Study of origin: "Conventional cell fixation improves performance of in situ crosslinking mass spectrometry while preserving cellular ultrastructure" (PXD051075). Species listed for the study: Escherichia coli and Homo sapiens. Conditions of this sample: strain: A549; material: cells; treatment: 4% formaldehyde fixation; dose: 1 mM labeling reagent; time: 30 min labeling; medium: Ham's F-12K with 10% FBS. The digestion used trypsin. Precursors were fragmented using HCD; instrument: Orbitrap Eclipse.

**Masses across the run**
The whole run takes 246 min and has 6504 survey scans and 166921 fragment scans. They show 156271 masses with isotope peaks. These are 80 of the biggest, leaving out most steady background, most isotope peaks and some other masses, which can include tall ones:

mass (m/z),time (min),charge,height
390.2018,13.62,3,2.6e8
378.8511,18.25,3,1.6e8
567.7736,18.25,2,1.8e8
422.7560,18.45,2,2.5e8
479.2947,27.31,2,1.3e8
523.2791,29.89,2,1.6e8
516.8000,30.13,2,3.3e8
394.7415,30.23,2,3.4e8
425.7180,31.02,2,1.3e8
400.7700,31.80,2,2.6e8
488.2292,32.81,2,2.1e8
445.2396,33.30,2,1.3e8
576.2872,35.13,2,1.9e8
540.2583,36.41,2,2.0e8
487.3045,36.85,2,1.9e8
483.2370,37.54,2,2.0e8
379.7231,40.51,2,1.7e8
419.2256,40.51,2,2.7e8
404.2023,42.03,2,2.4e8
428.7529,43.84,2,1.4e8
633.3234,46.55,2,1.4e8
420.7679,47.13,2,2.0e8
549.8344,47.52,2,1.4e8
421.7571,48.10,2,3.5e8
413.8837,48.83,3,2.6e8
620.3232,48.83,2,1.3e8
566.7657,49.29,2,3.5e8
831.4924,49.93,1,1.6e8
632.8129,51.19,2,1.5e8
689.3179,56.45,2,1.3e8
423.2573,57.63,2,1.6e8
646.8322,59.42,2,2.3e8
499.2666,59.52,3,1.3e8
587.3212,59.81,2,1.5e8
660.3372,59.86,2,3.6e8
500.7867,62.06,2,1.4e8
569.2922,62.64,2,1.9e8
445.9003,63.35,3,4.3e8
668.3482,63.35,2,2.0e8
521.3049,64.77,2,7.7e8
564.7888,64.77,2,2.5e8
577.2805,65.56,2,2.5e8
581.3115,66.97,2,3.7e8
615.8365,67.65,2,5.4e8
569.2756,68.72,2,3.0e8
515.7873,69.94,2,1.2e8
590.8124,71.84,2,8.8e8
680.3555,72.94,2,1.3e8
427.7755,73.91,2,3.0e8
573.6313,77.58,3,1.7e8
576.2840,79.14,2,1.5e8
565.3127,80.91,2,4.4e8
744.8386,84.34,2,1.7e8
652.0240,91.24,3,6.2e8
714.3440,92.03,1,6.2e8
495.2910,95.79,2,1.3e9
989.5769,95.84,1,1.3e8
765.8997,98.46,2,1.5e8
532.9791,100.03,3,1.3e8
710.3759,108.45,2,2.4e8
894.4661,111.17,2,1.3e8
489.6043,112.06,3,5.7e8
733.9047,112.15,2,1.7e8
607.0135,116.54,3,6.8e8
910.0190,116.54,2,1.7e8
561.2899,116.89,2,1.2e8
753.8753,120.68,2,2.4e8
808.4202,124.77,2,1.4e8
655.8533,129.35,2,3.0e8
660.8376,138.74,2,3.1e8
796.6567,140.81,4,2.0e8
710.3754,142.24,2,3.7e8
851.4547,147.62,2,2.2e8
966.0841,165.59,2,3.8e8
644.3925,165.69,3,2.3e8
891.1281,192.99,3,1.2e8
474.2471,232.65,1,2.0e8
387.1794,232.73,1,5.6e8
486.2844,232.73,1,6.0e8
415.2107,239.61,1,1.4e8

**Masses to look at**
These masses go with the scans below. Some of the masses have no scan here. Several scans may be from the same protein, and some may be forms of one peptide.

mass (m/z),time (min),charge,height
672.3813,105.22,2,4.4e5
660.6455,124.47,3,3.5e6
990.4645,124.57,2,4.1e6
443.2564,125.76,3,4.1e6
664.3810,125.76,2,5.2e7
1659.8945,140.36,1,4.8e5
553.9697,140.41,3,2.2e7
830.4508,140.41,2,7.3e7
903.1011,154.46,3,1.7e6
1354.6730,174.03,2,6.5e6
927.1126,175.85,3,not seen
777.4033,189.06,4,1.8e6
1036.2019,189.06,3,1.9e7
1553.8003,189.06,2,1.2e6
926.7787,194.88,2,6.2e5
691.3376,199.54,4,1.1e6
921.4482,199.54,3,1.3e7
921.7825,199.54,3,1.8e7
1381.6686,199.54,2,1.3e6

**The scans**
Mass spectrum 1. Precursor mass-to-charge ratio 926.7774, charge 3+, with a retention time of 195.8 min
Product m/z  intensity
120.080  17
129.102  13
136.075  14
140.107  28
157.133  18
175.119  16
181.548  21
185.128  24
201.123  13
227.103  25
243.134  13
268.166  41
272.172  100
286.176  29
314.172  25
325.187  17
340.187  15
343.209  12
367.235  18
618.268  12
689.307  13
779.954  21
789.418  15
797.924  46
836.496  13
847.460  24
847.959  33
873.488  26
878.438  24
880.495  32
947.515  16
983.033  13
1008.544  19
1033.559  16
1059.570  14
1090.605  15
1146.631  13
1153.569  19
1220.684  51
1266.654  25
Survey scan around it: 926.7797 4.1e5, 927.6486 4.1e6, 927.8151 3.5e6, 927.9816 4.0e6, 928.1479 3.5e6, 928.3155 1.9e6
Top candidate: no reliable match

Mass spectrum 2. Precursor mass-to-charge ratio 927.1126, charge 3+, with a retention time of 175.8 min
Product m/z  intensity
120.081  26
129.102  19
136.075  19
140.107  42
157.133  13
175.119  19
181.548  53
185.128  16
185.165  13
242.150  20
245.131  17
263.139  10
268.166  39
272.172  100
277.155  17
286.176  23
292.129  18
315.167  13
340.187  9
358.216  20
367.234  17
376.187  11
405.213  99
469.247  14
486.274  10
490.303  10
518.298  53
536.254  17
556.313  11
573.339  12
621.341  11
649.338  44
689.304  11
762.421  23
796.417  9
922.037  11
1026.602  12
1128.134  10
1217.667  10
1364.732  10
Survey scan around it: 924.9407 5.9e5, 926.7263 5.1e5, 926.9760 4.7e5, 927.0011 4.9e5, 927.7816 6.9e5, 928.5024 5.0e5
Top candidate: ALTVPELTQQVFDAK[+56.0262]NMM[+15.9949]AAC[+57.0215]DPR picked at isotope +1
Match confidence: doubtful
Other contenders: ALTVPELTQQVFDAK[+56.0262]NM[+15.9949]MAAC[+57.0215]DPR picked at isotope +1 (doubtful)
Peak assignments, assuming the first: 120.081 imm. F, 157.133 a_2, 175.119 y_1, 185.128 b_2, 268.166 b_3-H2O, 272.172 y_2, 286.176 b_3, 340.187 int. PEL, 367.234 b_4-H2O, 689.304 y_6

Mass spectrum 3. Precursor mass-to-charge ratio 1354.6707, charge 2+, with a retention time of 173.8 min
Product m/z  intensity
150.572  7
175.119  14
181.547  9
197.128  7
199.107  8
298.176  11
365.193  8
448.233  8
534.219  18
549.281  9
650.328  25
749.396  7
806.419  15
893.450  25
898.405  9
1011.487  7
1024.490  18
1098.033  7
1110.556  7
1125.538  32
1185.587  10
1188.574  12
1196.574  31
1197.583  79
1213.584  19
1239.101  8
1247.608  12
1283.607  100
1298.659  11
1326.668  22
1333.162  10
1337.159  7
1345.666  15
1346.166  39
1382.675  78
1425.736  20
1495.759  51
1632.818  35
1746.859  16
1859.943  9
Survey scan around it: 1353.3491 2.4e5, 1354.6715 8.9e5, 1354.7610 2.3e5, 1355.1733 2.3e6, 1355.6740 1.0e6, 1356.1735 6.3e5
Top candidate: LTTPTYGDLNHLVSATMSGVTTC[+57.0215]LR
Match confidence: confident
Peak assignments: 175.119 y_1, 197.128 b_2-H2O, 199.107 int. TP, 298.176 b_3-H2O, 365.193 int. LNH, 448.233 y_3, 534.219 int. PTYGD, 549.281 y_4, 650.328 y_5, 749.396 y_6, 806.419 y_7, 893.450 y_8, 1024.490 y_9, 1098.033 y_20++, 1125.538 y_10, 1185.587 a_11, 1188.574 y_22-NH3++, 1196.574 y_11, 1213.584 b_11, 1239.101 y_23-NH3++, 1247.608 y_23++, 1283.607 y_12, 1326.668 b_12, 1345.666 p-H2O++, 1346.166 p-NH3++, 1382.675 y_13, 1425.736 b_13, 1495.759 y_14, 1632.818 y_15, 1746.859 y_16, 1859.943 y_17

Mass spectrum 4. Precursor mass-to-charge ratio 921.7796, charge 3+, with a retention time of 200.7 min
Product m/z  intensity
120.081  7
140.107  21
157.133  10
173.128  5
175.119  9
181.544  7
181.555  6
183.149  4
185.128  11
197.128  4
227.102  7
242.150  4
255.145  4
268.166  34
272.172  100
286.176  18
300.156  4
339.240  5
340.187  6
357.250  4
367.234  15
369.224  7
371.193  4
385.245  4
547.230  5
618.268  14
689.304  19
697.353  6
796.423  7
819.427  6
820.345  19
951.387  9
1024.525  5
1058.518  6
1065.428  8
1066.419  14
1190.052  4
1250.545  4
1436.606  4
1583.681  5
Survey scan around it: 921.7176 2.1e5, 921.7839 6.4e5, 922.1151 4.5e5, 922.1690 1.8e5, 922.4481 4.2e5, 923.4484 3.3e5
Top candidate: ALTVPELTQQVFDAK[+57.0215]NMMAAC[+57.0215]DPR
Match confidence: fairly confident
Peak assignments: 120.081 imm. F, 157.133 a_2, 175.119 y_1, 185.128 b_2, 197.128 int. VP, 227.102 int. PE, 255.145 y_2-NH3, 268.166 b_3-H2O, 272.172 y_2, 286.176 b_3, 340.187 int. PEL, 357.250 a_4, 367.234 b_4-H2O, 385.245 b_4, 547.230 y_4, 618.268 y_5, 689.304 y_6, 697.353 int. PELTQQ, 820.345 y_7, 951.387 y_8, 1065.428 y_9, 1190.052 y_20++, 1250.545 y_10, 1436.606 y_12, 1583.681 y_13

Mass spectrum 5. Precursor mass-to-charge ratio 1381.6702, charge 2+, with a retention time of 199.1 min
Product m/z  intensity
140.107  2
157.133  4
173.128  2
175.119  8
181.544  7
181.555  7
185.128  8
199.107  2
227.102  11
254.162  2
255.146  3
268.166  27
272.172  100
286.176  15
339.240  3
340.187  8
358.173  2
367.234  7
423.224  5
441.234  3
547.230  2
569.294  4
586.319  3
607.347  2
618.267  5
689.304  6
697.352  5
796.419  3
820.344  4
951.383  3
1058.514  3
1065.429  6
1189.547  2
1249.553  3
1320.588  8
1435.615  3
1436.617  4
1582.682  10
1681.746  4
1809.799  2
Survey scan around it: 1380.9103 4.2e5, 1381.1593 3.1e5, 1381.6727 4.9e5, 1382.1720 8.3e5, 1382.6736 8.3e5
Against scan 4, the neutral mass is about 0.99 Da lighter. The peaks in common include that scan's y_1, y_2, y_4, y_5, y_6, y_7, y_8 and y_9. Moved by the same mass, divided by the ion's charge: that scan's y_10 to 1249.553, y_12 to 1435.615, y_13 to 1582.682, y_20++ to 1189.547.
Top candidate: ALTVPELTQQVFDAK[+56.0262]NMMAAC[+57.0215]DPR
Match confidence: fairly confident
Peak assignments: 157.133 a_2, 175.119 y_1, 185.128 b_2, 199.107 int. PE-CO, 227.102 int. PE, 254.162 y_2-H2O, 255.146 y_2-NH3, 268.166 b_3-H2O, 272.172 y_2, 286.176 b_3, 340.187 int. PEL, 358.173 int. TQQ, 367.234 b_4-H2O, 441.234 int. PELT, 547.230 y_4, 569.294 int. PELTQ, 618.267 y_5, 689.304 y_6, 697.352 int. PELTQQ, 820.344 y_7, 951.383 y_8, 1065.429 y_9, 1189.547 y_20++, 1249.553 y_10, 1320.588 y_11, 1435.615 y_12, 1436.617 y_12 isotope, 1582.682 y_13, 1681.746 y_14, 1809.799 y_15

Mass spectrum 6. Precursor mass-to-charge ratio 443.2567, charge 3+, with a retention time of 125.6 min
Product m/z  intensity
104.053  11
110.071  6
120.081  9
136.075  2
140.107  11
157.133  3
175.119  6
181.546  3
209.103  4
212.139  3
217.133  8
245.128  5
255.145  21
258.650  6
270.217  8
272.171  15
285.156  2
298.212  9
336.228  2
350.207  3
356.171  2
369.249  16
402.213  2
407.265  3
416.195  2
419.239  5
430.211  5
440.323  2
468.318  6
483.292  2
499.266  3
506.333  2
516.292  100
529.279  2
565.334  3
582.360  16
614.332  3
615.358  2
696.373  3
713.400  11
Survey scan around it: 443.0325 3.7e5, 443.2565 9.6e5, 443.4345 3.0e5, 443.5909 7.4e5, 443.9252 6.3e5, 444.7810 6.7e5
Top candidate: K[+56.0262]LAVNMVPFPR
Match confidence: tentative
Other contenders: [+56.0262]-KLAVNMVPFPR (doubtful)
Peak assignments, assuming the first: 104.053 imm. M, 120.081 imm. F, 157.133 a_1, 175.119 y_1, 217.133 int. PF-CO, 245.128 int. PF, 255.145 y_2-NH3, 258.650 y_4++, 270.217 a_2, 272.171 y_2, 285.156 int. AVN, 298.212 b_2, 369.249 b_3, 402.213 y_3-NH3, 416.195 int. AVNM, 419.239 y_3, 440.323 a_4, 468.318 b_4, 499.266 y_4-NH3, 516.292 y_4, 565.334 b_5-NH3, 582.360 b_5, 615.358 y_5, 696.373 b_6-NH3, 713.400 b_6

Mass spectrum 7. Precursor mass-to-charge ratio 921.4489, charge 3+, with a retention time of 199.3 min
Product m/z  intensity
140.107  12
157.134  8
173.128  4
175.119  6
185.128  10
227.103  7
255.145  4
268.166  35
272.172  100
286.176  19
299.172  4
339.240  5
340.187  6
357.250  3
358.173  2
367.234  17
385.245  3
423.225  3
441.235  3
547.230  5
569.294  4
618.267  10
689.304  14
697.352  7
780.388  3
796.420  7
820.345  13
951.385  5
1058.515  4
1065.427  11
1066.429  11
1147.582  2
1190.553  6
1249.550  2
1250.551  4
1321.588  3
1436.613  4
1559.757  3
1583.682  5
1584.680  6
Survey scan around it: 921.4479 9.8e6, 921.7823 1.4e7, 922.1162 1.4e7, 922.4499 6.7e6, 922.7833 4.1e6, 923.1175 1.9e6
The same neutral mass as scan 5, in a different charge state and at about the same time. Recurring here: scan 5's y_2, y_4, y_5, y_6, y_7, y_8, y_9 and y_10.
Top candidate: ALTVPELTQQVFDAK[+56.0262]NMMAAC[+57.0215]DPR
Match confidence: fairly confident
Peak assignments: 157.134 a_2, 175.119 y_1, 185.128 b_2, 227.103 int. PE, 255.145 y_2-NH3, 268.166 b_3-H2O, 272.172 y_2, 286.176 b_3, 299.172 int. K[+56.0262]N, 340.187 int. PEL, 357.250 a_4, 358.173 int. TQQ, 367.234 b_4-H2O, 385.245 b_4, 441.235 int. PELT, 547.230 y_4, 569.294 int. PELTQ, 618.267 y_5, 689.304 y_6, 697.352 int. PELTQQ, 820.345 y_7, 951.385 y_8, 1065.427 y_9, 1066.429 y_9 isotope, 1249.550 y_10

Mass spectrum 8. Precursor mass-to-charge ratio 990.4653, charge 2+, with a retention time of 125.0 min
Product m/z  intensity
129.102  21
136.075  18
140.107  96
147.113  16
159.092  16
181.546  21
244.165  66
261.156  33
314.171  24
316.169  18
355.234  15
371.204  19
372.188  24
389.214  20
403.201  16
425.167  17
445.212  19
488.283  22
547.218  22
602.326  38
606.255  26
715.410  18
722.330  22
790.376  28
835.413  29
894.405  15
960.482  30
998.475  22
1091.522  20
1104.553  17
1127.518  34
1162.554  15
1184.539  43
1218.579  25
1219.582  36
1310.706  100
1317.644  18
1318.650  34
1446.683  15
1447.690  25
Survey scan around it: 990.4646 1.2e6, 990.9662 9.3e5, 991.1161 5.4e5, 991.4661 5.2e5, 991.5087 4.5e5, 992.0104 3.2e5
Top candidate: MSMK[+56.0262]EVDEQMLNVQNK
Match confidence: fairly confident
Peak assignments: 129.102 y_1-H2O, 147.113 y_1, 261.156 y_2, 371.204 y_3-H2O, 372.188 y_3-NH3, 389.214 y_3, 403.201 int. SMK[+56.0262], 445.212 int. MK[+56.0262]E, 488.283 y_4, 602.326 y_5, 715.410 y_6, 1218.579 y_10, 1219.582 y_10 isotope, 1317.644 y_11, 1446.683 y_12, 1447.690 y_12 isotope

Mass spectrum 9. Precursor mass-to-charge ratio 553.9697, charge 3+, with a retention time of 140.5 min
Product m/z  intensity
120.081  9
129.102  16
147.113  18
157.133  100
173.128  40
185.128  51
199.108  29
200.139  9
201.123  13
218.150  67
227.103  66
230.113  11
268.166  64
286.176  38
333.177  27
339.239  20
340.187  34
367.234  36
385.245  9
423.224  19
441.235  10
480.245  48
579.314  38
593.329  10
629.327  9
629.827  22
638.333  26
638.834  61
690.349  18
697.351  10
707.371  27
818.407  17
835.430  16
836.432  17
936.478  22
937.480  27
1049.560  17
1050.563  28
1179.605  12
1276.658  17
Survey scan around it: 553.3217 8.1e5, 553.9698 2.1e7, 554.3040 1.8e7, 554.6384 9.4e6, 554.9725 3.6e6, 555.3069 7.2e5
Against scan 4, the neutral mass is about 1103.43 Da lighter. Shared peaks include scan 4's b_2, b_3 and b_4. Shifted by that mass, divided by the ion's charge: scan 4's y_10 to 147.113 (y_1 here), y_12 to 333.177 (y_3 here), y_13 to 480.245 (y_4 here), y_20++ to 638.333 (y_11++ here).
Top candidate: ALTVPELTQQVFDAK
Match confidence: confident
Peak assignments: 120.081 imm. F, 129.102 y_1-H2O, 147.113 y_1, 157.133 a_2, 185.128 b_2, 199.108 int. PE-CO, 200.139 y_2-H2O, 201.123 y_2-NH3, 218.150 y_2, 227.103 int. PE, 230.113 int. TQ, 268.166 b_3-H2O, 286.176 b_3, 333.177 y_3, 340.187 int. PEL, 367.234 b_4-H2O, 385.245 b_4, 441.235 int. PELT, 480.245 y_4, 579.314 y_5, 593.329 b_6-H2O, 629.327 y_11-H2O++, 638.333 y_11++, 690.349 y_6-NH3, 697.351 int. PELTQQ, 707.371 y_6, 818.407 y_7-NH3, 835.430 y_7, 836.432 y_7 isotope, 936.478 y_8, 1049.560 y_9

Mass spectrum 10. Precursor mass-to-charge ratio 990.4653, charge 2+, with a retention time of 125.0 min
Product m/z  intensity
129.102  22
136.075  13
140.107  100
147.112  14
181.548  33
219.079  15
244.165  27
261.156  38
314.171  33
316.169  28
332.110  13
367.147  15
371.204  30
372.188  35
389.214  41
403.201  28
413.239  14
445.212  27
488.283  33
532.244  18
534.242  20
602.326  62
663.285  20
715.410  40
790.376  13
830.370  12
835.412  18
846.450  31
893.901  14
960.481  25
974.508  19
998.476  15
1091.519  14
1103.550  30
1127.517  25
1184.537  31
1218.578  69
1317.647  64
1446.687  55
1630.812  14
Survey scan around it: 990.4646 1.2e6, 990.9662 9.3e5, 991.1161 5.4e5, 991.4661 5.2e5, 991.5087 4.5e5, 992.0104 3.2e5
The same precursor as scan 8 and at about the same time. The peaks in common include scan 8's y_2, y_3, y_4, y_5, y_6, y_10, y_11 and y_12.
Top candidate: MSMK[+56.0262]EVDEQMLNVQNK
Match confidence: fairly confident
Peak assignments: 129.102 y_1-H2O, 147.112 y_1, 219.079 b_2, 261.156 y_2, 314.171 int. K[+56.0262]E, 316.169 int. MK[+56.0262], 332.110 b_3-H2O, 371.204 y_3-H2O, 372.188 y_3-NH3, 389.214 y_3, 403.201 int. SMK[+56.0262], 413.239 int. K[+56.0262]EV, 445.212 int. MK[+56.0262]E, 488.283 y_4, 532.244 int. SMK[+56.0262]E, 534.242 b_4, 602.326 y_5, 663.285 b_5, 715.410 y_6, 846.450 y_7, 974.508 y_8, 1103.550 y_9, 1218.578 y_10, 1317.647 y_11, 1446.687 y_12, 1630.812 y_13

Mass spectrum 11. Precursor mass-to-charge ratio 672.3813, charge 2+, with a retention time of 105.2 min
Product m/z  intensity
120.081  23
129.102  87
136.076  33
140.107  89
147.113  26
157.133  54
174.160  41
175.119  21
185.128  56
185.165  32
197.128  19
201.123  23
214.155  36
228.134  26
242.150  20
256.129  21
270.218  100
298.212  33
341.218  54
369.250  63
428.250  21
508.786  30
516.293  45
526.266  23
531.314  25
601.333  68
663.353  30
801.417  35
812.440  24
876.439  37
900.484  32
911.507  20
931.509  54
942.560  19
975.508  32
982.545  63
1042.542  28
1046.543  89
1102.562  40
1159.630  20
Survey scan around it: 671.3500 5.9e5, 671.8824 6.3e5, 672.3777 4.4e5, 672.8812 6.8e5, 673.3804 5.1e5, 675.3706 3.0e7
Top candidate: K[+56.0262]LAVNM[+15.9949]VPFPR
Match confidence: leaning
Other contenders: [+56.0262]-KLAVNM[+15.9949]VPFPR (doubtful)
Peak assignments, assuming the first: 120.081 imm. F, 157.133 a_1, 175.119 y_1, 270.218 a_2, 298.212 b_2, 369.250 b_3, 516.293 y_4, 812.440 y_7-CH4SO, 876.439 y_7, 911.507 y_8-CH4SO, 975.508 y_8, 982.545 y_9-CH4SO, 1046.543 y_9, 1159.630 y_10

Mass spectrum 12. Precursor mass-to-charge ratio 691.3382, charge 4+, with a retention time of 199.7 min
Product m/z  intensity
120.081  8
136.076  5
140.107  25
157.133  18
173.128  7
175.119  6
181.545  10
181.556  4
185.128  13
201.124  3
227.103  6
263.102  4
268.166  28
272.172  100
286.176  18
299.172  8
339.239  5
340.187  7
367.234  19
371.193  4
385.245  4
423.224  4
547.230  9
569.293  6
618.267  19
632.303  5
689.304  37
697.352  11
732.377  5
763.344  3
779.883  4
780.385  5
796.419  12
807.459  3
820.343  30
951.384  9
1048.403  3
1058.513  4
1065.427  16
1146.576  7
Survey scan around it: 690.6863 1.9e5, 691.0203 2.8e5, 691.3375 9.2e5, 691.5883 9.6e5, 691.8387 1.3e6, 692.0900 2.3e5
Top candidate: ALTVPELTQQVFDAK[+56.0262]NMMAAC[+57.0215]DPR
Match confidence: tentative
Peak assignments: 120.081 imm. F, 157.133 a_2, 173.128 int. TV-CO, 175.119 y_1, 185.128 b_2, 201.124 int. TV, 227.103 int. PE, 263.102 int. FD, 268.166 b_3-H2O, 272.172 y_2, 286.176 b_3, 299.172 int. K[+56.0262]N, 340.187 int. PEL, 367.234 b_4-H2O, 371.193 int. DAK[+56.0262], 385.245 b_4, 547.230 y_4, 569.293 int. PELTQ, 618.267 y_5, 689.304 y_6, 697.352 int. PELTQQ, 807.459 b_8-H2O, 820.343 y_7, 951.384 y_8, 1048.403 y_9-NH3, 1065.427 y_9

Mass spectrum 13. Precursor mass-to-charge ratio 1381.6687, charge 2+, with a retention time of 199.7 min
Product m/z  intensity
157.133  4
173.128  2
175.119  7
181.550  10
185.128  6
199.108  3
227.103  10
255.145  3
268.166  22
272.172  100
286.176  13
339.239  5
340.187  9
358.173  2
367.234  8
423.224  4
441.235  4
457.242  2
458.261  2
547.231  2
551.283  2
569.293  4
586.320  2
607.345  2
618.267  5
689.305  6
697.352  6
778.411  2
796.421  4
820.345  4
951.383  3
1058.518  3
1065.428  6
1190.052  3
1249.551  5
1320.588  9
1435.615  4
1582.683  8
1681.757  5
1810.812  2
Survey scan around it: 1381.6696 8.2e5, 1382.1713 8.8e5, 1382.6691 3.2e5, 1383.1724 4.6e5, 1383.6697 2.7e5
Same neutral mass as scan 7, at another charge and at about the same time. Recurring here: scan 7's y_2, y_4, y_5, y_6, y_7, y_8, y_9 and y_10.
Top candidate: ALTVPELTQQVFDAK[+56.0262]NMMAAC[+57.0215]DPR
Match confidence: fairly confident
Peak assignments: 157.133 a_2, 175.119 y_1, 185.128 b_2, 199.108 int. PE-CO, 227.103 int. PE, 255.145 y_2-NH3, 268.166 b_3-H2O, 272.172 y_2, 286.176 b_3, 340.187 int. PEL, 358.173 int. TQQ, 367.234 b_4-H2O, 441.235 int. PELT, 457.242 int. TQQV, 547.231 y_4, 569.293 int. PELTQ, 618.267 y_5, 689.305 y_6, 697.352 int. PELTQQ, 820.345 y_7, 951.383 y_8, 1065.428 y_9, 1249.551 y_10, 1320.588 y_11, 1435.615 y_12, 1582.683 y_13, 1681.757 y_14

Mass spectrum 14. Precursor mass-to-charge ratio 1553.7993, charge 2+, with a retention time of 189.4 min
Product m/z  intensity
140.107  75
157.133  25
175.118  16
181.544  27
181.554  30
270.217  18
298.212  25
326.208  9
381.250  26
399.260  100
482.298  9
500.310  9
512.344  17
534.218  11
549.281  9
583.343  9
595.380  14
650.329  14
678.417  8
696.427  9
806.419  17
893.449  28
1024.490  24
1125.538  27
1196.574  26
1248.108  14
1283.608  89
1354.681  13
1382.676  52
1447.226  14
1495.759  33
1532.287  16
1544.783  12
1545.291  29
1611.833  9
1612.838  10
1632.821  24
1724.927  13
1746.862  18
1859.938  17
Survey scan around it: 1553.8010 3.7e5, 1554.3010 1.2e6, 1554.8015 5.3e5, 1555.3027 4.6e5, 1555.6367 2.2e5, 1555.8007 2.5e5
Compared with scan 3, the neutral mass is about 398.26 Da heavier. The peaks in common include scan 3's y_10, y_11, y_12, y_13, y_14, y_15, y_16 and y_17. Moved by the same mass: scan 3's b_11 to 1611.833 (b_14 here), b_12 to 1724.927 (b_15 here).
Top candidate: TLK[+56.0262]LTTPTYGDLNHLVSATMSGVTTC[+57.0215]LR
Match confidence: fairly confident
Peak assignments: 175.118 y_1, 270.217 int. LK[+56.0262]-CO, 298.212 int. LK[+56.0262], 381.250 b_3-H2O, 399.260 b_3, 500.310 int. K[+56.0262]LTT, 512.344 b_4, 534.218 int. PTYGD, 549.281 y_4, 595.380 b_5-H2O, 650.329 y_5, 696.427 b_6-H2O, 806.419 y_7, 893.449 y_8, 1024.490 y_9, 1125.538 y_10, 1196.574 y_11, 1283.608 y_12, 1354.681 y_25++, 1382.676 y_13, 1495.759 y_14, 1544.783 p-H2O++, 1545.291 p-NH3++, 1611.833 b_14, 1612.838 b_14 isotope, 1632.821 y_15, 1724.927 b_15, 1746.862 y_16, 1859.938 y_17

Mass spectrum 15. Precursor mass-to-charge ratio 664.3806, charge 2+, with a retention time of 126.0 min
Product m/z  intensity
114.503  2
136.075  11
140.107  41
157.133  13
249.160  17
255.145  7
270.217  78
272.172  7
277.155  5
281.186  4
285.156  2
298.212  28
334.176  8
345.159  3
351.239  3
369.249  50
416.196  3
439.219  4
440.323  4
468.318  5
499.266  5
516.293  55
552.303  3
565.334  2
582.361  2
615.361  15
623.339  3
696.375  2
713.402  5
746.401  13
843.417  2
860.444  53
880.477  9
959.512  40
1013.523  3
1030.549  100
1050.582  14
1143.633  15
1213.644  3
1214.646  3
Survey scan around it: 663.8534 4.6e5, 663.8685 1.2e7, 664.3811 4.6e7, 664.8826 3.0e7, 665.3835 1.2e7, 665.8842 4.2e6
Top candidate: K[+56.0262]LAVNMVPFPR
Match confidence: fairly confident
Peak assignments: 157.133 a_1, 255.145 y_2-NH3, 270.217 a_2, 272.172 y_2, 281.186 b_2-NH3, 285.156 int. AVN, 298.212 b_2, 345.159 int. VNM, 351.239 b_3-H2O, 369.249 b_3, 416.196 int. AVNM, 440.323 a_4, 468.318 b_4, 499.266 y_4-NH3, 516.293 y_4, 565.334 b_5-NH3, 582.361 b_5, 615.361 y_5, 696.375 b_6-NH3, 713.402 b_6, 746.401 y_6, 843.417 y_7-NH3, 860.444 y_7, 959.512 y_8, 1013.523 y_9-NH3, 1030.549 y_9, 1143.633 y_10

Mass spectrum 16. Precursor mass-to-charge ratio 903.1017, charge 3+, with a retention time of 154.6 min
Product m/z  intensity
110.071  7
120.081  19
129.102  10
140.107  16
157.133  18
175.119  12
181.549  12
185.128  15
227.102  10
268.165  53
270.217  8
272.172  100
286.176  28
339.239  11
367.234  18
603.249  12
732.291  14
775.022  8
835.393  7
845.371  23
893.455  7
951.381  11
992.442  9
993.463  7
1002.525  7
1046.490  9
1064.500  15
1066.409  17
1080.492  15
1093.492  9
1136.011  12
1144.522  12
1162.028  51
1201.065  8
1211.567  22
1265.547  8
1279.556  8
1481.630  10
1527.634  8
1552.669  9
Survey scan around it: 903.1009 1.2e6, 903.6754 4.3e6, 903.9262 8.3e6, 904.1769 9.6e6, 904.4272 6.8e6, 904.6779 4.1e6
Against scan 4, the neutral mass is about 56.03 Da lighter. The peaks in common include scan 4's b_2, b_3, y_1, y_2 and y_8. Shifted by that mass, divided by the ion's charge: that scan's y_13 to 1527.634, y_20++ to 1162.028.
Top candidate: ALTVPELTQQVFDAKN[+0.9840]MMAAC[+57.0215]DPR
Match confidence: fairly confident
Peak assignments: 120.081 imm. F, 157.133 a_2, 175.119 y_1, 185.128 b_2, 227.102 int. PE, 268.165 b_3-H2O, 272.172 y_2, 286.176 b_3, 367.234 b_4-H2O, 951.381 y_8, 992.442 y_17++, 1066.409 y_9, 1162.028 y_20++, 1211.567 y_21++, 1265.547 y_11, 1527.634 y_13

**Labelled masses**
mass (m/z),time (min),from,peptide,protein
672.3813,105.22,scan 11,K[+56.0262]LAVNM[+15.9949]VPFPR (site uncertain),TUBB (or a close relative)
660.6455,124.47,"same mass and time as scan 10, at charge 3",MSMK[+56.0262]EVDEQMLNVQNK,TUBB (or a close relative)
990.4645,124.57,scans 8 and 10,MSMK[+56.0262]EVDEQMLNVQNK,TUBB (or a close relative)
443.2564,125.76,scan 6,K[+56.0262]LAVNMVPFPR (site uncertain),TUBB (or a close relative)
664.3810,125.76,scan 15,K[+56.0262]LAVNMVPFPR,TUBB (or a close relative)
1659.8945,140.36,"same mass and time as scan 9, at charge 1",ALTVPELTQQVFDAK,TUBB
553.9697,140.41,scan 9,ALTVPELTQQVFDAK,TUBB
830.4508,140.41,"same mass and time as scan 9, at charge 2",ALTVPELTQQVFDAK,TUBB
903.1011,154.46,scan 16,ALTVPELTQQVFDAKN[+0.9840]MMAAC[+57.0215]DPR,TUBB
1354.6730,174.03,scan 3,LTTPTYGDLNHLVSATMSGVTTC[+57.0215]LR,TUBB (or a close relative)
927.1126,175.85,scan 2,ALTVPELTQQVFDAK[+56.0262]NMM[+15.9949]AAC[+57.0215]DPR picked at isotope +1 (only a guess),"TUBB, if the peptide is right"
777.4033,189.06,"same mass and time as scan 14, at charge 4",TLK[+56.0262]LTTPTYGDLNHLVSATMSGVTTC[+57.0215]LR,TUBB (or a close relative)
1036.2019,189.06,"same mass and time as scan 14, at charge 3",TLK[+56.0262]LTTPTYGDLNHLVSATMSGVTTC[+57.0215]LR,TUBB (or a close relative)
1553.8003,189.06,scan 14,TLK[+56.0262]LTTPTYGDLNHLVSATMSGVTTC[+57.0215]LR,TUBB (or a close relative)
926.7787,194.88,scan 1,unlabelled,-
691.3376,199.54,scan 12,ALTVPELTQQVFDAK[+56.0262]NMMAAC[+57.0215]DPR (only a guess),"TUBB, if the peptide is right"
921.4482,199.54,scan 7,ALTVPELTQQVFDAK[+56.0262]NMMAAC[+57.0215]DPR,TUBB
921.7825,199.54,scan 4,ALTVPELTQQVFDAK[+57.0215]NMMAAC[+57.0215]DPR,TUBB
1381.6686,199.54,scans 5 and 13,ALTVPELTQQVFDAK[+56.0262]NMMAAC[+57.0215]DPR,TUBB

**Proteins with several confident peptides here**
- Scans 3, 4, 5, 6, 7, 8, 9, 10, 11, 13, 14, 15 and 16: 6 peptides of Tubulin beta chain (TUBB, P07437). These scans cover residues 214-241, 252-262, 283-306 and 321-336 of its 444 residues. 4 of the peptides could also come from a close relative. Scans 2 and 12 may belong here too.